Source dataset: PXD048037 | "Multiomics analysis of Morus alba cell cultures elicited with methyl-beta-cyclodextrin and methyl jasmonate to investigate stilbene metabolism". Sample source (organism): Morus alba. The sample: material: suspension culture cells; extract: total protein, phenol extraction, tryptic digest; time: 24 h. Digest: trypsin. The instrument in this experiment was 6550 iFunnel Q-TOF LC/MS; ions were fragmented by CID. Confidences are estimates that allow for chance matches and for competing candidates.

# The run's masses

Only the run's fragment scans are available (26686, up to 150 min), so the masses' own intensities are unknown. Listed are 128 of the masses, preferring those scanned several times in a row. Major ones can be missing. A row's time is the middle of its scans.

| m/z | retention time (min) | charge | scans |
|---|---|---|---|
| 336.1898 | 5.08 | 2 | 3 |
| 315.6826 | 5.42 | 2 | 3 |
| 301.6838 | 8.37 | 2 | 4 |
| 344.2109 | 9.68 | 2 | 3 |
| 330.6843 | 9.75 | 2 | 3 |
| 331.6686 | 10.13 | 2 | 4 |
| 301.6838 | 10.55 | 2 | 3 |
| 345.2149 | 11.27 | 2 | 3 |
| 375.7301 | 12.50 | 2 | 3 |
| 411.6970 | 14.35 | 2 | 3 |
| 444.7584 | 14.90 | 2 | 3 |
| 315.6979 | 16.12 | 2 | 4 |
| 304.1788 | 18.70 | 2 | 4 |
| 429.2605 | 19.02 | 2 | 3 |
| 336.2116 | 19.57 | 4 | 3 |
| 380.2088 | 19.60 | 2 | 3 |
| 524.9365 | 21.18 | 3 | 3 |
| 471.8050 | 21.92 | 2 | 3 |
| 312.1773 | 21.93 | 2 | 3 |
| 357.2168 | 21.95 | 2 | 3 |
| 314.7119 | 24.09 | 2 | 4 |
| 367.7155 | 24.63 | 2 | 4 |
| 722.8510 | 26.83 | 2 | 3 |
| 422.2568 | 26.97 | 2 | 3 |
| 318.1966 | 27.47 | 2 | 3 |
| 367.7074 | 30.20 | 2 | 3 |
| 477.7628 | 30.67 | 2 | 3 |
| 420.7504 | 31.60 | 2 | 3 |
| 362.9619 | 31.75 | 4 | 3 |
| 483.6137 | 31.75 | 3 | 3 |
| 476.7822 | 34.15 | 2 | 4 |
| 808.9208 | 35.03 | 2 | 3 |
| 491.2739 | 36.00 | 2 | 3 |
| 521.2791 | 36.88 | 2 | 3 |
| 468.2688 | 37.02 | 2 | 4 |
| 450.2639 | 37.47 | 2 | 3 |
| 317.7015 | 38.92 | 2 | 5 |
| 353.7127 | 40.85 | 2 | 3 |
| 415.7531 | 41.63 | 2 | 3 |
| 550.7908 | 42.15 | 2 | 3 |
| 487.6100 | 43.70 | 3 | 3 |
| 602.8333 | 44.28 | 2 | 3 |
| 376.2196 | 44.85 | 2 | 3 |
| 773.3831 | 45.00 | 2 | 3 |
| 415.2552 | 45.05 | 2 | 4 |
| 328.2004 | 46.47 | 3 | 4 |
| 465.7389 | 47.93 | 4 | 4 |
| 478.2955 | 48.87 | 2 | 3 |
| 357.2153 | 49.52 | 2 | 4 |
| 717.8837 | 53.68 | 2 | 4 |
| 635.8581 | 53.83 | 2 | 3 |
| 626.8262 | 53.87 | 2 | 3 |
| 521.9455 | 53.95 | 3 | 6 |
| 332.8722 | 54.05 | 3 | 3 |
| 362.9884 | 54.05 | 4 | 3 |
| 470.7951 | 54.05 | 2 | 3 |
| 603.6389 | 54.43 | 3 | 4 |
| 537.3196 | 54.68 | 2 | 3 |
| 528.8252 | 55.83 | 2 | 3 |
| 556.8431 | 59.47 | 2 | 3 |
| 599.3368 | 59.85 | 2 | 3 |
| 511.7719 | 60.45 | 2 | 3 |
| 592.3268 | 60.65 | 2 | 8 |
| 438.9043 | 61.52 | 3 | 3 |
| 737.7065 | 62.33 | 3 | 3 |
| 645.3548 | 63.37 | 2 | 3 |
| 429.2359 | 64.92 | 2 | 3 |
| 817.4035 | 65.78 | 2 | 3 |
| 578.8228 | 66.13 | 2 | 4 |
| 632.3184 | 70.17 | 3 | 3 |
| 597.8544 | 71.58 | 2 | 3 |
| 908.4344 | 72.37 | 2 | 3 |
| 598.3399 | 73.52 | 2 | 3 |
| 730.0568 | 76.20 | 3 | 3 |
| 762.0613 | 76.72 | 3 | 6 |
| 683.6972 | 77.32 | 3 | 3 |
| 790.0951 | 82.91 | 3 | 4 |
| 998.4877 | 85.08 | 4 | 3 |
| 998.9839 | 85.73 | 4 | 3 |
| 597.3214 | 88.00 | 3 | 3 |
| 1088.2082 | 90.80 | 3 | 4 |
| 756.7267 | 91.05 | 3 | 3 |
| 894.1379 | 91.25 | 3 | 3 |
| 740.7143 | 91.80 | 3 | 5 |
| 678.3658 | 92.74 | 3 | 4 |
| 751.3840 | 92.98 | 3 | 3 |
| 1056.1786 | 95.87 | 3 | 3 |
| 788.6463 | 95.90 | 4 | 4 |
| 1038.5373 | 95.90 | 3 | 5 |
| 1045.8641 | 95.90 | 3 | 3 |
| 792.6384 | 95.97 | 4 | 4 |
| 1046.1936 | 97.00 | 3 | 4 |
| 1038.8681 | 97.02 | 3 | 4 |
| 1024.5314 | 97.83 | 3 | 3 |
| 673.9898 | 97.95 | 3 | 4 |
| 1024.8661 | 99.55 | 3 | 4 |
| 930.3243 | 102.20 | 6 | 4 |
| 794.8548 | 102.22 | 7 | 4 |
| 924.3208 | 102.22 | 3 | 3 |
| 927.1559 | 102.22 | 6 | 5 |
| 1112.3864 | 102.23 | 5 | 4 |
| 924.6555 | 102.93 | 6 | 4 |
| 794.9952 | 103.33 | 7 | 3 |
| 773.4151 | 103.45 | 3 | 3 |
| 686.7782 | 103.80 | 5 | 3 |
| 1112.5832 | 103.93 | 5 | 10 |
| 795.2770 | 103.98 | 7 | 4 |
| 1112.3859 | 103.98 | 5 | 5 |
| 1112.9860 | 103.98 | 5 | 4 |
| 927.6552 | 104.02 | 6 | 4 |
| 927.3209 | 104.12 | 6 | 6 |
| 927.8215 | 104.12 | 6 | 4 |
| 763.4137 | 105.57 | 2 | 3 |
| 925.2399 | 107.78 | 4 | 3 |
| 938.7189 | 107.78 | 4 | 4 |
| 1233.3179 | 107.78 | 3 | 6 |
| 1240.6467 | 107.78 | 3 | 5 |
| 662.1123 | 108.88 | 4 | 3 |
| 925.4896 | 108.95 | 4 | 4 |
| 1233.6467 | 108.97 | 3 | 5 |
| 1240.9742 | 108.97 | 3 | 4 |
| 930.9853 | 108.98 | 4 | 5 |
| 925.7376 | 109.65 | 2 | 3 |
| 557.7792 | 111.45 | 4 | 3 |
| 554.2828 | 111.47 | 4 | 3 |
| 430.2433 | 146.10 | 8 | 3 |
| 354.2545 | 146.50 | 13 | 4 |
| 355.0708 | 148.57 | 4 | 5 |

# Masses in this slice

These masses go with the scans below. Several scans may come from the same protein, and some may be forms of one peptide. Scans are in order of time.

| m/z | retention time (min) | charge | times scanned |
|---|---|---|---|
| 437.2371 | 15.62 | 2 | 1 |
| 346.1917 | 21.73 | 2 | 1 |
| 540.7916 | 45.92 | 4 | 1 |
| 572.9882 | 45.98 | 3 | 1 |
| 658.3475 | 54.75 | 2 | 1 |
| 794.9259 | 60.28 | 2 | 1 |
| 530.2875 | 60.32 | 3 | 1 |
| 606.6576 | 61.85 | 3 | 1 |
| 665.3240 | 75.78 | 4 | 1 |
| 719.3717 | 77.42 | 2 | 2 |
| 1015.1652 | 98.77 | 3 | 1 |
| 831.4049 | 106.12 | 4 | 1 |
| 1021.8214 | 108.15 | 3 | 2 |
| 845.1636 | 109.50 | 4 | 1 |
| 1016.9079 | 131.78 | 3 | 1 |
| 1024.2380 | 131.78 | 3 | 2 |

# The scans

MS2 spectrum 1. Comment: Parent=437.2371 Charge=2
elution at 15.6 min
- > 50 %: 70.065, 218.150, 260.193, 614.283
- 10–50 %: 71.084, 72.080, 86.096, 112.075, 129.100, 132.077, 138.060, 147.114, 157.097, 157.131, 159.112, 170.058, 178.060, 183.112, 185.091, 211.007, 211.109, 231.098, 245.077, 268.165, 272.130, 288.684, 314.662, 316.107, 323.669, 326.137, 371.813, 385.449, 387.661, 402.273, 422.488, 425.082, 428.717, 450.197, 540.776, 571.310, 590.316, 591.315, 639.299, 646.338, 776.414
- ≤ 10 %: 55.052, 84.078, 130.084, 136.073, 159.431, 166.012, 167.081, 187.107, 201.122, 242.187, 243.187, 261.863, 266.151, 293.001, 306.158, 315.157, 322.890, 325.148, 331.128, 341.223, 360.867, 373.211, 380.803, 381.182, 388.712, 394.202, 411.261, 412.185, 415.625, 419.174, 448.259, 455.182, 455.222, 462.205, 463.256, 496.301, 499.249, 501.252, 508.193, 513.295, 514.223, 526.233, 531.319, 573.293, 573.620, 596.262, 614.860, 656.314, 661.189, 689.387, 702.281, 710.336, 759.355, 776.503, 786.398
Proposed sequence: PSVQSDIK
Confidence: confident, 99%
Other possibilities: none
Protein: Heat shock 70 kDa protein 4 (L484_026318, W9R8D4, Morus notabilis)
Labelled peaks:
y1	147.114
y2	260.193
y5	590.316
y6	689.387
y7	776.414
y7^2	388.712
b2	185.091
b5	499.249
b6	614.283
y1-NH3	130.084
y2-H2O	242.187
y5-NH3	573.293
b2-H2O	167.081
b3-H2O	266.151
b4-H2O	394.202
b6-H2O	596.262
b7-NH3	710.336
a2	157.097
p-NH3^2	428.717
internal QSD	331.128
P immonium	70.065
V immonium	72.080
L/I immonium	86.096

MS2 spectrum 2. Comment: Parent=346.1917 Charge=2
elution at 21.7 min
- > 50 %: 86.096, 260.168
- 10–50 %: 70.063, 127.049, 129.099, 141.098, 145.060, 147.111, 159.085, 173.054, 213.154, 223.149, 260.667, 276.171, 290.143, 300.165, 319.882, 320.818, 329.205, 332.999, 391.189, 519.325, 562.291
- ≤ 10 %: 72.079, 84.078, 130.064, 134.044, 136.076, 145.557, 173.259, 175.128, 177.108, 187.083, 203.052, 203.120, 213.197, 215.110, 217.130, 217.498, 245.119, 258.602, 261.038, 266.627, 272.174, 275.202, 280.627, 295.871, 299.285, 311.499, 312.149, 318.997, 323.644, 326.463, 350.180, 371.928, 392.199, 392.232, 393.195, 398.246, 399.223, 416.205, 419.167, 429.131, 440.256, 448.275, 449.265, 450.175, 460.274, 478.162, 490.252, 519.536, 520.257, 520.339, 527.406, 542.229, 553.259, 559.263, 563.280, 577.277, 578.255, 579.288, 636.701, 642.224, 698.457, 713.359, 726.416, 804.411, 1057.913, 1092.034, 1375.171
Proposed sequence: not identified

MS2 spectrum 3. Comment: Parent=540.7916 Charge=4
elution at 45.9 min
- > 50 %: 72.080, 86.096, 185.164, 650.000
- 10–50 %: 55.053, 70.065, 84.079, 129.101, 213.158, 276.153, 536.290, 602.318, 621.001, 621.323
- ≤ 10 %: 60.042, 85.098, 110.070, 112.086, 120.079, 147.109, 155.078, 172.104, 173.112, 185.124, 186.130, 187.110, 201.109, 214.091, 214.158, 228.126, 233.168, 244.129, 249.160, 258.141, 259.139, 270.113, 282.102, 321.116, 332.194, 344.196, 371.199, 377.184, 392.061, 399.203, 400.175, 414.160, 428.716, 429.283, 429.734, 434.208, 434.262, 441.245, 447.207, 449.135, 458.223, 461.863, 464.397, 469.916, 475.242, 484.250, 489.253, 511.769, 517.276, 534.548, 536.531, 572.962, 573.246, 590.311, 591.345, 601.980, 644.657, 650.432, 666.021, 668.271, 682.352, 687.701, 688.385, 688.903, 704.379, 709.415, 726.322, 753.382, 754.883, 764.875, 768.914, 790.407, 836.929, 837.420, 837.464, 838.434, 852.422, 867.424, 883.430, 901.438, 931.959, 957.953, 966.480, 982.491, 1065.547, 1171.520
Proposed sequence: VISGPGDKPMIVVNYKGEEK
Confidence: possible, 50%
Other possibilities: VIAGPGDKPM[+15.9949]IVVNYKGEEK [possible, 45%]
The evidence is split between these peptides.
Protein: Heat shock 70 kDa protein 4 (L484_026318, W9R8D4, Morus notabilis), if the peptide is right
Labelled peaks for the first candidate:
y1	147.109
y2	276.153
y5	590.311
y6	753.382
y6^2	377.184
y7	867.424
y7^2	434.208
y8	966.480
y9	1065.547
y16^3	601.980
y17^3	621.001
y18^3	650.000
y19^3	687.701
b2	213.158
b10	982.491
b14^2	704.379
y1-H2O	129.101
y2-H2O	258.141
y8-NH3^2	475.242
a2	185.164
p-H2O^4	536.290
p-NH3^4	536.531
internal DK	244.129
internal MIV	344.196
P immonium	70.065
V immonium	72.080
K-NH3 immonium	84.079
L/I immonium	86.096
y16^3 M+1	602.318

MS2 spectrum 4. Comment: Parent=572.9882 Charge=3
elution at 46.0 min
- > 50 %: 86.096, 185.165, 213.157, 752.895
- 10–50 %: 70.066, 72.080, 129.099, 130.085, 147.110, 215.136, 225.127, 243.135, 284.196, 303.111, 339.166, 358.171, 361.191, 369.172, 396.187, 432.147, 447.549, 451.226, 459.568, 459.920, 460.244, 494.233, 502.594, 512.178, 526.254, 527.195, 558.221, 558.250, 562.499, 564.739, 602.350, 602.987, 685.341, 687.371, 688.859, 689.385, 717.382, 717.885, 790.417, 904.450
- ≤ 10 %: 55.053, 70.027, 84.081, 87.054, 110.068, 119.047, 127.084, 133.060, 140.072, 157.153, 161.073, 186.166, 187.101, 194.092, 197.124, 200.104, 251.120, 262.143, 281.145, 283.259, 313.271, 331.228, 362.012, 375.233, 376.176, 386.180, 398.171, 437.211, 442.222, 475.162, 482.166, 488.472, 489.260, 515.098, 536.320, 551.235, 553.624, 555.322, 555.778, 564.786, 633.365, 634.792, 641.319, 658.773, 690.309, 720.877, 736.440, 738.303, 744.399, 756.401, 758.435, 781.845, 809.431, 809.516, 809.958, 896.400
Proposed sequence: VIAGPGDKPM[+15.9949]IVVNYK
Confidence: probable, 85%
Other possibilities: none
Protein: a variant or close relative of Heat shock 70 kDa protein 4 (L484_026318, W9R8D4, Morus notabilis)
Labelled peaks:
y1	147.110
y4^2	262.143
y12^2	688.859
y13^2	717.382
y14^2	752.895
y15^2	809.431
b2	213.157
b3	284.196
y1-H2O	129.099
y1-NH3	130.085
b8-NH3^2	361.191
a2	185.165
P immonium	70.066
V immonium	72.080
K-NH3 immonium	84.081
L/I immonium	86.096
N immonium	87.054
a2 M+1	186.166
y13^2 M+1	717.885

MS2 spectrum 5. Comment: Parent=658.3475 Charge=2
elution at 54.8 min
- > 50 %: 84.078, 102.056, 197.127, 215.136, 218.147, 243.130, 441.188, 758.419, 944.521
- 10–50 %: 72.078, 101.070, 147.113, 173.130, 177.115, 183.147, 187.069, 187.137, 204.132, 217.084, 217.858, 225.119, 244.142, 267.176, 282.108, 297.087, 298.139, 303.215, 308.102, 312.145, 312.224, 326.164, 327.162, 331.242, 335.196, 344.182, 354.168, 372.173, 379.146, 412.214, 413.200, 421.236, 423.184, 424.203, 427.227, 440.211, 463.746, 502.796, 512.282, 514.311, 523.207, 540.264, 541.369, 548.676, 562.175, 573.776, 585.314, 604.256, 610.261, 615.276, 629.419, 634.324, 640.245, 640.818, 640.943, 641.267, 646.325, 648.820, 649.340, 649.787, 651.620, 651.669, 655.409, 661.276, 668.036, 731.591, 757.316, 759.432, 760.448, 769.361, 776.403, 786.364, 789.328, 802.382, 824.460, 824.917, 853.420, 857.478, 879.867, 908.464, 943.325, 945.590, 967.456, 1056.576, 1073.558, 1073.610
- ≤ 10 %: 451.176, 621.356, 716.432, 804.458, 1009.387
Proposed sequence: ELESVCNPIIAK
Confidence: confident, 99%
Other possibilities: none
Protein: Heat shock 70 kDa protein 4 (L484_026318, W9R8D4, Morus notabilis)
Labelled peaks:
y1	147.113
y2	218.147
y5	541.369
y6	655.409
y7	758.419
y8	857.478
y9	944.521
y10	1073.558
b2	243.130
b3	372.173
b6	661.276
y11-NH3^2	585.314
b2-H2O	225.119
b3-H2O	354.168
b4-H2O	441.188
b5-H2O	540.264
b7-H2O	757.316
b9-H2O	967.456
a1	102.056
a2	215.136
a3	344.182
p-H2O^2	649.340
V immonium	72.078

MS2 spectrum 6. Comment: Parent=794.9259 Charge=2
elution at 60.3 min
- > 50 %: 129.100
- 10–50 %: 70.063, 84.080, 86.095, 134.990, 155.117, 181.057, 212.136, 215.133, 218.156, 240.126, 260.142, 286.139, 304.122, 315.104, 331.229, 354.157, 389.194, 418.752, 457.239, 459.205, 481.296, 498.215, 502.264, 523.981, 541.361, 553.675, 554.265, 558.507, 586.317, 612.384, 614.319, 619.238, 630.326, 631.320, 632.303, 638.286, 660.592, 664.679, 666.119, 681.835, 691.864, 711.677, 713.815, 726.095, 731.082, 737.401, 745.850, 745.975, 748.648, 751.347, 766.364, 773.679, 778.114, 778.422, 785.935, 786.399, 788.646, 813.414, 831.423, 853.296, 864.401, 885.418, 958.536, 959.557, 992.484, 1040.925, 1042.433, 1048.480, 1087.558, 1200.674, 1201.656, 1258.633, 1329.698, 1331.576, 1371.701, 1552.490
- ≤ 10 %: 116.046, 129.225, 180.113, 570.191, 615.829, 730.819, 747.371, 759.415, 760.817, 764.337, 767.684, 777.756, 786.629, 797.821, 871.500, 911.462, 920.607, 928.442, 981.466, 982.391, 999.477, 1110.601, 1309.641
Proposed sequence: MKELESICNPIIAK
Confidence: confident, 99%
Other possibilities: none
Protein: a variant or close relative of Heat shock 70 kDa protein 4 (L484_026318, W9R8D4, Morus notabilis)
Labelled peaks:
y3	331.229
y5	541.361
y8	871.500
y9	958.536
y11	1200.674
y12	1329.698
b2	260.142
b4	502.264
b5	631.320
b7	831.423
b9	1048.480
b11	1258.633
b12	1371.701
b7-H2O	813.414
b8-NH3^2	459.205
p-H2O^2	785.935
p-NH3^2	786.399
P immonium	70.063
K-NH3 immonium	84.080
L/I immonium	86.095

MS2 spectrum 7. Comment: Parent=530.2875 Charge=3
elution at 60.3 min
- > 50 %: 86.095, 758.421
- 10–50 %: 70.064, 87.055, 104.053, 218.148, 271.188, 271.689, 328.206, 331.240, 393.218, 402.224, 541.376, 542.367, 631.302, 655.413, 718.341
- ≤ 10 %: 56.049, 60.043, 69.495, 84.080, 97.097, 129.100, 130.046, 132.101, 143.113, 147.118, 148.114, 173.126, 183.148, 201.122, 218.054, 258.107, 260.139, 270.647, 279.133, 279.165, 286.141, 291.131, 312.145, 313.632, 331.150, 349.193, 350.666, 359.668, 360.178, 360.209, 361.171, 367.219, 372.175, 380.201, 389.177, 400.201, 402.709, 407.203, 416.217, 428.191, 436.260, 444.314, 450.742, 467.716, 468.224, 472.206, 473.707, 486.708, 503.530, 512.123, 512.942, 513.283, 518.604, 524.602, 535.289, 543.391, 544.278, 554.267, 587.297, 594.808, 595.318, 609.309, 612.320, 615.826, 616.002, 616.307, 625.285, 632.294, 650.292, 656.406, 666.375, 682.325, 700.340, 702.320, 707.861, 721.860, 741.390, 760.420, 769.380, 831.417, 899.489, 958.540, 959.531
The same neutral mass as scan 6, in a different charge state and at about the same time. The peaks in common include scan 6's b2, b7 and y9.
Proposed sequence: MKELESICNPIIAK
Confidence: confident, 99%
Other possibilities: none
Protein: a variant or close relative of Heat shock 70 kDa protein 4 (L484_026318, W9R8D4, Morus notabilis)
Labelled peaks:
y2	218.148
y3	331.240
y4	444.314
y5	541.376
y5^2	271.188
y6	655.413
y6^2	328.206
y7	758.421
y8^2	436.260
y9	958.540
b2	260.139
b5	631.302
b6	718.341
b7	831.417
b7^2	416.217
b8^2	467.716
b13^2	721.860
y1-H2O	129.100
y2-NH3	201.122
y7-NH3	741.390
y10-H2O^2	535.289
b6-H2O	700.340
b6-H2O^2	350.666
p-NH3^3	524.602
internal ELE	372.175
internal ICNP	428.191
S immonium	60.043
P immonium	70.064
K-NH3 immonium	84.080
L/I immonium	86.095
N immonium	87.055
M immonium	104.053

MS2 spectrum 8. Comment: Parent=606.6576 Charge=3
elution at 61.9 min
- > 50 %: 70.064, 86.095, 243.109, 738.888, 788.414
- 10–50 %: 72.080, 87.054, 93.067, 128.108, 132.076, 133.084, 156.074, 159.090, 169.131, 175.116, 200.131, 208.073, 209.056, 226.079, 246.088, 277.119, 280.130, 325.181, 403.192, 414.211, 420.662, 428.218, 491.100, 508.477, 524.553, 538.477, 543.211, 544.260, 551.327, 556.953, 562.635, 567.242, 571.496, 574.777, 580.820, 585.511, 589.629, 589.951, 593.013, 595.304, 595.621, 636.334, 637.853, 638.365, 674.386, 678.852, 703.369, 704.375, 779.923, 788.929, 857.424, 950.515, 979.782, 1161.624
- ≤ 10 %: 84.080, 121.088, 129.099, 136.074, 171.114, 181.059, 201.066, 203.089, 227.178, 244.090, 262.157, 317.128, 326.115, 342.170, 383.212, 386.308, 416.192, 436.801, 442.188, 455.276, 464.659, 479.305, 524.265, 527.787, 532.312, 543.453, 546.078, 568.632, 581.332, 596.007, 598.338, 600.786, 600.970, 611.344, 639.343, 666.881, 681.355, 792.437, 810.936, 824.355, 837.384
Proposed sequence: NQVAMNPINTVFDAKR
Confidence: likely, 80%
Other possibilities: none
Protein: Heat shock 70 kDa protein 4 (L484_026318, W9R8D4, Morus notabilis), if the peptide is right
Labelled peaks:
y1	175.116
y5	636.334
y8	950.515
y10^2	580.820
y11^2	637.853
y12^2	703.369
y13^2	738.888
y14^2	788.414
y15^3	568.632
b2	243.109
b5	544.260
b2-NH3	226.079
a1	87.054
p-NH3^3	600.970
internal AMN	317.128
P immonium	70.064
V immonium	72.080
K-NH3 immonium	84.080
L/I immonium	86.095

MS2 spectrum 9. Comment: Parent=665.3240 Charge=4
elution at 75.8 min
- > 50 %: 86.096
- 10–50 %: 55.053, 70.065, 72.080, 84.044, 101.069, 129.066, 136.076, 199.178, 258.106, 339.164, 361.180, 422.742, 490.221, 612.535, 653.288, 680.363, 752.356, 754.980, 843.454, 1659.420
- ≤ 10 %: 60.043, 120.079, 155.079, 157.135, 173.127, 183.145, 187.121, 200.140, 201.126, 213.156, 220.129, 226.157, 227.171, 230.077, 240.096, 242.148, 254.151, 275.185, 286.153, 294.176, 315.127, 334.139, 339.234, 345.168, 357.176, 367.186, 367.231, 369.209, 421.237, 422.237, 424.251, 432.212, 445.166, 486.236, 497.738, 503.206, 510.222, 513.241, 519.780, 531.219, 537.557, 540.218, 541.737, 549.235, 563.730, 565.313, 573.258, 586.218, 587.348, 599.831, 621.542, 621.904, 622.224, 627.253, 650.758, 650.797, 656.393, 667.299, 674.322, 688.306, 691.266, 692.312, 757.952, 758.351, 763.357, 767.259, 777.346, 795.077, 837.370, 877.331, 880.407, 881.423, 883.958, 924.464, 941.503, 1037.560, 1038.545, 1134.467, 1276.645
Proposed sequence: EQVFSTYSDNQPGVLIQVYEGER
Confidence: probable, 90%
Other possibilities: none
Protein: Heat shock 70 kDa protein 4 (L484_026318, W9R8D4, Morus notabilis)
Labelled peaks:
y3	361.180
y4	490.221
y5	653.288
y6	752.356
y7	880.407
y12^2	680.363
b2	258.106
b3	357.176
b6	692.312
y2-H2O	286.153
b2-H2O	240.096
b3-H2O	339.164
b4-H2O	486.236
b5-H2O	573.258
b7-H2O	837.370
internal PGVL	367.231
internal SDNQ	445.166
S immonium	60.043
P immonium	70.065
V immonium	72.080
E-H2O immonium	84.044
L/I immonium	86.096
Q immonium	101.069
F immonium	120.079
Y immonium	136.076

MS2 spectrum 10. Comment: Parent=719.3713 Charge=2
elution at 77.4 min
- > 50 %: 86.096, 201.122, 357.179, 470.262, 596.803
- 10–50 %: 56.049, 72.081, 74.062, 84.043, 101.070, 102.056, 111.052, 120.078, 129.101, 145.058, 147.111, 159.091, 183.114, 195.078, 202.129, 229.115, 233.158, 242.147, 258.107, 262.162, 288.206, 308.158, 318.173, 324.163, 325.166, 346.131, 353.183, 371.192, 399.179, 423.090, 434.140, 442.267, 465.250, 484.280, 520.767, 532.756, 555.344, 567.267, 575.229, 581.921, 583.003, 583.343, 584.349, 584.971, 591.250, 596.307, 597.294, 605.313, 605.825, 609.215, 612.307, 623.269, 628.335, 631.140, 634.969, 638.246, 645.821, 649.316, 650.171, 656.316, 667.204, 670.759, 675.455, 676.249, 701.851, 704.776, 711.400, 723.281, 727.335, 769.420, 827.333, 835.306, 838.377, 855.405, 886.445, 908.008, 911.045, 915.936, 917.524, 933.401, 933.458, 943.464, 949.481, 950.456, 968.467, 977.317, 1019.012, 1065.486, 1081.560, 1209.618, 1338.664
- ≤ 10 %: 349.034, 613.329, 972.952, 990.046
Proposed sequence: VQ[+0.9840]QLLQDFFNGK
Confidence: confident, 99%
Other possibilities: none
Protein: Heat shock 70 kDa protein 4 (L484_026318, W9R8D4, Morus notabilis)
Labelled peaks:
y1	147.111
y3	318.173
y4	465.250
y5	612.307
y6	727.335
y7	855.405
y8	968.467
y9	1081.560
y10	1209.618
y10^2	605.313
y11	1338.664
b2	229.115
b3	357.179
b4	470.262
b5	583.343
b6	711.400
y1-H2O	129.101
y7-NH3	838.377
y8-H2O	950.456
y10-H2O^2	596.307
y10-NH3^2	596.803
a2	201.122
a5	555.344
internal Q[+0.9840]QL	371.192
V immonium	72.081
Q-NH3 immonium	84.043
L/I immonium	86.096
Q immonium	101.070
F immonium	120.078

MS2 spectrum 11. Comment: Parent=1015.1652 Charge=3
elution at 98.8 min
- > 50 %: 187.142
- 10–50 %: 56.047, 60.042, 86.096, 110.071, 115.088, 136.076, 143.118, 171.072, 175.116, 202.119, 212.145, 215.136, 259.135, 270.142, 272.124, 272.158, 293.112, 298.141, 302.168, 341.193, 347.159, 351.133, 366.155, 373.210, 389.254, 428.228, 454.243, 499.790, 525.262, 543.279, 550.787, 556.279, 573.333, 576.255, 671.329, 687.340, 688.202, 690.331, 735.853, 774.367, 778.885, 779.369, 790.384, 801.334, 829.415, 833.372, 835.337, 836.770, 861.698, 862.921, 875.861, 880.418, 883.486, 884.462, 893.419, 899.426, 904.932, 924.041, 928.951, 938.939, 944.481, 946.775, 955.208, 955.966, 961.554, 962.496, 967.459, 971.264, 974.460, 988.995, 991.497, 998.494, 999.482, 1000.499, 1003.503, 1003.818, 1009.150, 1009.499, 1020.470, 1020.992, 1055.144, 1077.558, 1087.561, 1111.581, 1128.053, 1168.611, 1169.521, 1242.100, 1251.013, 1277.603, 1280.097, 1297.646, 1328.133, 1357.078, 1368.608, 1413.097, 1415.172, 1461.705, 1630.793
Proposed sequence: TLSSTAQTTIEIDSLYEGIDFYSPITR plus a sodium ion in place of a proton (+21.982 Da), site not determined
Confidence: probable, 90%
Other possibilities: none
Protein: Heat shock 70 kDa protein 4 (L484_026318, W9R8D4, Morus notabilis)
Labelled peaks:
y1	175.116
y3	389.254
y5	573.333
y8	998.494
y9	1111.581
y10	1168.611
y11	1297.646
y15^2	899.426
y16^2	955.966
y17^2	1020.470
y21^2	1242.100
y22^2	1277.603
y23^2	1328.133
y25^2	1415.172
b2	215.136
b3	302.168
b8	790.384
y2-NH3	259.135
y13-NH3^2	778.885
b6-H2O	543.279
b7-H2O	671.329
a2	187.142
p-H2O^3	1009.150
p-NH3^3	1009.499
L/I immonium	86.096
Y immonium	136.076

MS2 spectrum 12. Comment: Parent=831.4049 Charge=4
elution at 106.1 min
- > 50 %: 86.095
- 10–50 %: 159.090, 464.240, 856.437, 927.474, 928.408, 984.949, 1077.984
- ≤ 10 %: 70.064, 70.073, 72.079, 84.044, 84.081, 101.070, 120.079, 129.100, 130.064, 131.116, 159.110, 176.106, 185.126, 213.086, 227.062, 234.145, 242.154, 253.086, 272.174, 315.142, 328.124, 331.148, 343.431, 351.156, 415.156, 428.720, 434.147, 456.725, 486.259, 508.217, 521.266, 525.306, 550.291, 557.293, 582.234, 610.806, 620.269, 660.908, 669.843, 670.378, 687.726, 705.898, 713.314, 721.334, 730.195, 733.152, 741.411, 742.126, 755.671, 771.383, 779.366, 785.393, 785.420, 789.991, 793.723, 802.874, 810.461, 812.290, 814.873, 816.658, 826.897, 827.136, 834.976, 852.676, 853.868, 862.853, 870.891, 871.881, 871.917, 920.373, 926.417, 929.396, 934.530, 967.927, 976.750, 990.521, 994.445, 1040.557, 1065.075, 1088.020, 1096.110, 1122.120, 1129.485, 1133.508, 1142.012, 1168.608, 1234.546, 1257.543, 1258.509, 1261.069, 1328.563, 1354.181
Proposed sequence: KIEDAIDAAIQWLDGNQLAESDEFEDKMK
Confidence: confident, 99%
Other possibilities: none
Protein: Heat shock 70 kDa protein 4 (L484_026318, W9R8D4, Morus notabilis)
Labelled peaks:
y4	521.266
y7	926.417
y10	1257.543
y11	1328.563
y12^2	721.334
y15^2	870.891
y16^2	928.408
y17^2	984.949
y18^2	1077.984
y19^2	1142.012
b4	486.259
b5	557.293
b6	670.378
b7	785.393
b8	856.437
b8^2	428.720
b9	927.474
b9^2	464.240
b10	1040.557
b11	1168.608
y1-H2O	129.100
y6-H2O	779.366
y10-H2O^2	620.269
y19-NH3^2	1133.508
y22-NH3^2	1261.069
p-H2O^4	826.897
p-NH3^4	827.136
internal AI	185.126
internal QW	315.142
internal DGNQ	415.156
E-H2O immonium	84.044
K-NH3 immonium	84.081
L/I immonium	86.095
Q immonium	101.070
F immonium	120.079
W immonium	159.090

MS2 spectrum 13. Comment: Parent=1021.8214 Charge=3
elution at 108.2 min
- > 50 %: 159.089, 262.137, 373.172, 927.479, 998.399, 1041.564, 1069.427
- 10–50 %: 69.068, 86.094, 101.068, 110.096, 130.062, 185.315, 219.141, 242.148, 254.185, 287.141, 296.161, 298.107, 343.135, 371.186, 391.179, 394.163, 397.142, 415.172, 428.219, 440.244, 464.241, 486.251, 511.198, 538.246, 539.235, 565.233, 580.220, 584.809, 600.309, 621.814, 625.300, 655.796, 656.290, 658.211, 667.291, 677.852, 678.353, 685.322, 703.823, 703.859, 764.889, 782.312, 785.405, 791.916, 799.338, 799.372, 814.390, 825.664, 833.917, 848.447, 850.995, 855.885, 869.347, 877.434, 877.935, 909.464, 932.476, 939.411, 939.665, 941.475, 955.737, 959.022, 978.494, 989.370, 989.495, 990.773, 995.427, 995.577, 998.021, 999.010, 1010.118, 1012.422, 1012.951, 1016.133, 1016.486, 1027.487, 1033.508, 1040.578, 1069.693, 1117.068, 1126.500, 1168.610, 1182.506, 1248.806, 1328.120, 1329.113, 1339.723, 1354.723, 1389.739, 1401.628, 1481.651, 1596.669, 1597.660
Relative to scan 12, this peptide measures about 259.15 Da lighter. The peaks in common include that scan's b4, b7, b9, b9^2, b10 and b11. Shifted by that mass: that scan's y10 to 998.399 (y8 here), y11 to 1069.427 (y9 here).
Proposed sequence: KIEDAIDAAIQWLDGNQLAESDEFEDK
Confidence: confident, 99%
Other possibilities: none
Protein: Heat shock 70 kDa protein 4 (L484_026318, W9R8D4, Morus notabilis)
Labelled peaks:
y2	262.137
y3	391.179
y4	538.246
y5	667.291
y6	782.312
y7	869.347
y8	998.399
y9	1069.427
y10	1182.506
y11^2	655.796
y13	1481.651
y14	1596.669
b4	486.251
b7	785.405
b9	927.479
b9^2	464.241
b10	1040.578
b11	1168.610
b11^2	584.809
b12	1354.723
b12^2	677.852
b14^2	791.916
b16^2	877.434
b17^2	941.475
b18^2	998.021
y3-H2O	373.172
y16-H2O^2	939.411
b9-H2O	909.464
b17-H2O^2	932.476
b18-NH3^2	989.495
b24-H2O^2	1328.120
p-NH3^3	1016.133
internal IQ	242.148
L/I immonium	86.094
W immonium	159.089
b12^2 M+1	678.353
b16^2 M+1	877.935
y14 M+1	1597.660

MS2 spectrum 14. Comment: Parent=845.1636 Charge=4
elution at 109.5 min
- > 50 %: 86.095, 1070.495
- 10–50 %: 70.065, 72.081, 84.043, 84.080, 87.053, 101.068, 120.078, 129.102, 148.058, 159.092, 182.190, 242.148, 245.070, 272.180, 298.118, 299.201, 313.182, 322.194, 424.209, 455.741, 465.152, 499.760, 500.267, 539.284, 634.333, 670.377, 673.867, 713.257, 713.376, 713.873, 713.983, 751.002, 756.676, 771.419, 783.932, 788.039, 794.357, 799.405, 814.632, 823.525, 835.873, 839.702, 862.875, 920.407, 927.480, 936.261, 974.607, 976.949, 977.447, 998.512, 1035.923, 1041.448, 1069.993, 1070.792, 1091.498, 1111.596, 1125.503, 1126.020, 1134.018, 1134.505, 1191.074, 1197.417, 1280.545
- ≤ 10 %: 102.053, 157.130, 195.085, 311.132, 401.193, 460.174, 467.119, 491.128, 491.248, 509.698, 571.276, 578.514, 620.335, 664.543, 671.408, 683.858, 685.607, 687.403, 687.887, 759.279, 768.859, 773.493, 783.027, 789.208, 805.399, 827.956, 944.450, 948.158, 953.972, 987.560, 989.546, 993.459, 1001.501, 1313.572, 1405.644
Proposed sequence: KIEDAIEQAIQWLDGNQLAEADEFEDKMK
Confidence: probable, 90%
Other possibilities: none
Protein: a variant or close relative of Heat shock 70 kDa protein 4 (L484_026318, W9R8D4, Morus notabilis)
Labelled peaks:
y8	1041.448
y16^2	920.407
y17^2	976.949
y18^2	1069.993
y19^2	1134.018
b6	670.377
b7	799.405
b8	927.480
b9	998.512
b9^2	499.760
b10	1111.596
b11^2	620.335
b12^2	713.376
y1-H2O	129.102
y13-NH3^2	768.859
y19-NH3^2	1125.503
b5-H2O	539.284
b9-NH3^2	491.248
K-NH3 immonium	84.080
L/I immonium	86.095
F immonium	120.078
W immonium	159.092
b12^2 M+1	713.873
y17^2 M+1	977.447

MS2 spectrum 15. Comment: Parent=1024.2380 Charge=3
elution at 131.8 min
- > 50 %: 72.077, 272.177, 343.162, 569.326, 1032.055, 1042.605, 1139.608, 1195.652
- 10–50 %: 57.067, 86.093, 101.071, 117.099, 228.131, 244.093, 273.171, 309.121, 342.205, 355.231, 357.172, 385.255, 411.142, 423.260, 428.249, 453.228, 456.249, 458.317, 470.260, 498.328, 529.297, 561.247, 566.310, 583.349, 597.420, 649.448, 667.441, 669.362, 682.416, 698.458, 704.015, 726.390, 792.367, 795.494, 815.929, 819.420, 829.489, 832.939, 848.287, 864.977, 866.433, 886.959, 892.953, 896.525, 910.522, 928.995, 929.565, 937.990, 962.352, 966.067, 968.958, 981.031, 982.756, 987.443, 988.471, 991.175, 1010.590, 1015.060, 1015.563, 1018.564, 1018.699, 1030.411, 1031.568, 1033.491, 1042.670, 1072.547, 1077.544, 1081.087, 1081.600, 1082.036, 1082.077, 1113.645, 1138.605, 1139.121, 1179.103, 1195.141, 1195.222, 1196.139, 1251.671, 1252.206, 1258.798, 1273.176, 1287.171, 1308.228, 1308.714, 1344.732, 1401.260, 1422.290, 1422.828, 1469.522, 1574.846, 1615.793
Proposed sequence: VQDLLLLDVTPLSQGLETAGGVMTVLIPR plus a sodium ion in place of a proton (+21.982 Da), site not determined
Confidence: probable, 90%
Other possibilities: none
Protein: a variant or close relative of Heat shock 70 kDa protein 4 (L484_026318, W9R8D4, Morus notabilis)
Labelled peaks:
y2	272.177
y3	385.255
y5	597.420
y6	698.458
y7	829.489
y10	1042.605
y11	1113.645
y19^2	981.031
y20^2	1031.568
y21^2	1081.087
y22^2	1138.605
y23^2	1195.141
y24^2	1251.671
y25^2	1308.228
y27^2	1422.290
b2	228.131
b3	343.162
b4	456.249
b5	569.326
b6	682.416
b7	795.494
b8	910.522
a4	428.249
p-NH3^3	1018.564
internal DLL	342.205
internal QDLL	470.260
L/I immonium	86.093
Q immonium	101.071
y23^2 M+1	1195.652

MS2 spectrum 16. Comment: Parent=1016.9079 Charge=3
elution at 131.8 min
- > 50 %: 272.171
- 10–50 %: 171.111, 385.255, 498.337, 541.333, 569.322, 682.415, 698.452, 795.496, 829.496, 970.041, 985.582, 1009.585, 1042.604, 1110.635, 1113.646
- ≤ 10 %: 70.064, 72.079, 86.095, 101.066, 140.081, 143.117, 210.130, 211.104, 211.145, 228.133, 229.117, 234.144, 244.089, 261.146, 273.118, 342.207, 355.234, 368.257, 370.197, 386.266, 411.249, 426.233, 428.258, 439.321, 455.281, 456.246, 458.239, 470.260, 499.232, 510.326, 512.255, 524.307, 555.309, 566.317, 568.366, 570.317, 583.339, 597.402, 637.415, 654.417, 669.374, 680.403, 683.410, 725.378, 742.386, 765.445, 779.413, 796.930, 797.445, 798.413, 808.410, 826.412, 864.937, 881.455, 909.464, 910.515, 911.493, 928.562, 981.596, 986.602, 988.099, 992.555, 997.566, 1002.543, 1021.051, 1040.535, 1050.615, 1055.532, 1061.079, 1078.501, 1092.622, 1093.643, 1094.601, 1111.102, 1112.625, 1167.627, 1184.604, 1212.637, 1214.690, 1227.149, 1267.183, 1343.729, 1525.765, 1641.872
Compared with scan 15, this peptide measures about 21.99 Da lighter. The peaks in common include that scan's b7, b8, y2, y3, y6, y7, y10 and y11. Moved by the same mass, divided by the ion's charge: scan 15's y19^2 to 970.041.
Proposed sequence: VQDLLLLDVTPLSQGLETAGGVMTVLIPR
Confidence: confident, 99%
Other possibilities: none
Protein: a variant or close relative of Heat shock 70 kDa protein 4 (L484_026318, W9R8D4, Morus notabilis)
Labelled peaks:
y2	272.171
y3	385.255
y4	498.337
y5	597.402
y6	698.452
y7	829.496
y8	928.562
y9	985.582
y10	1042.604
y11	1113.646
y12	1214.690
y13	1343.729
y16	1641.872
y19^2	970.041
b2	228.133
b4	456.246
b5	569.322
b6	682.415
b7	795.496
b8	910.515
b9	1009.585
b10	1110.635
y21-H2O^2	1061.079
b2-NH3	211.104
b9-NH3	992.555
b10-H2O	1092.622
a5	541.333
a6	654.417
a9	981.596
internal GL-CO	143.117
internal GL	171.111
internal PL	211.145
internal DL	229.117
internal QD	244.089
internal SQG	273.118
internal PLSQ	426.233
internal DLLL	455.281
internal QDLL	470.260
P immonium	70.064
V immonium	72.079
L/I immonium	86.095

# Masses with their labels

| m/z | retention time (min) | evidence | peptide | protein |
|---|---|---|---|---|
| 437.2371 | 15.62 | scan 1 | PSVQSDIK | Heat shock 70 kDa protein 4 (W9R8D4) |
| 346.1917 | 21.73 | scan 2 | unknown | - |
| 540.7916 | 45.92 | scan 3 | VISGPGDKPMIVVNYKGEEK (uncertain) | Heat shock 70 kDa protein 4 (W9R8D4), if the peptide is right |
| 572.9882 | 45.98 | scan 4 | VIAGPGDKPM[+15.9949]IVVNYK | a variant or close relative of Heat shock 70 kDa protein 4 (W9R8D4) |
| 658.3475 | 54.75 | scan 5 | ELESVCNPIIAK | Heat shock 70 kDa protein 4 (W9R8D4) |
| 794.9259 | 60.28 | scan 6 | MKELESICNPIIAK | a variant or close relative of Heat shock 70 kDa protein 4 (W9R8D4) |
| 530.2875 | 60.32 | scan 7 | MKELESICNPIIAK | a variant or close relative of Heat shock 70 kDa protein 4 (W9R8D4) |
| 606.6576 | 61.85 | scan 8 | NQVAMNPINTVFDAKR (uncertain) | Heat shock 70 kDa protein 4 (W9R8D4), if the peptide is right |
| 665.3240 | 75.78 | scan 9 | EQVFSTYSDNQPGVLIQVYEGER | Heat shock 70 kDa protein 4 (W9R8D4) |
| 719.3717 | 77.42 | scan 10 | VQ[+0.9840]QLLQDFFNGK | Heat shock 70 kDa protein 4 (W9R8D4) |
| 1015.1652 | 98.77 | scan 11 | TLSSTAQTTIEIDSLYEGIDFYSPITR with a sodium ion in place of a proton (+21.982 Da) (unlocalised) | Heat shock 70 kDa protein 4 (W9R8D4) |
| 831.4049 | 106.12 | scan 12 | KIEDAIDAAIQWLDGNQLAESDEFEDKMK | Heat shock 70 kDa protein 4 (W9R8D4) |
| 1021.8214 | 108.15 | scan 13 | KIEDAIDAAIQWLDGNQLAESDEFEDK | Heat shock 70 kDa protein 4 (W9R8D4) |
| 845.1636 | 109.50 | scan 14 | KIEDAIEQAIQWLDGNQLAEADEFEDKMK | a variant or close relative of Heat shock 70 kDa protein 4 (W9R8D4) |
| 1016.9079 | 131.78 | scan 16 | VQDLLLLDVTPLSQGLETAGGVMTVLIPR | a variant or close relative of Heat shock 70 kDa protein 4 (W9R8D4) |
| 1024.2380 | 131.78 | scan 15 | VQDLLLLDVTPLSQGLETAGGVMTVLIPR and a sodium ion in place of a proton (+21.982 Da), position not fixed by the fragments | a variant or close relative of Heat shock 70 kDa protein 4 (W9R8D4) |

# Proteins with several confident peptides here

- Scans 1, 4, 5, 6, 7, 9, 10, 11, 12, 13, 14, 15 and 16: 11 peptides of Heat shock 70 kDa protein 4 (L484_026318, W9R8D4, Morus notabilis) or of its close relatives. Scans 3 and 8 may belong here too.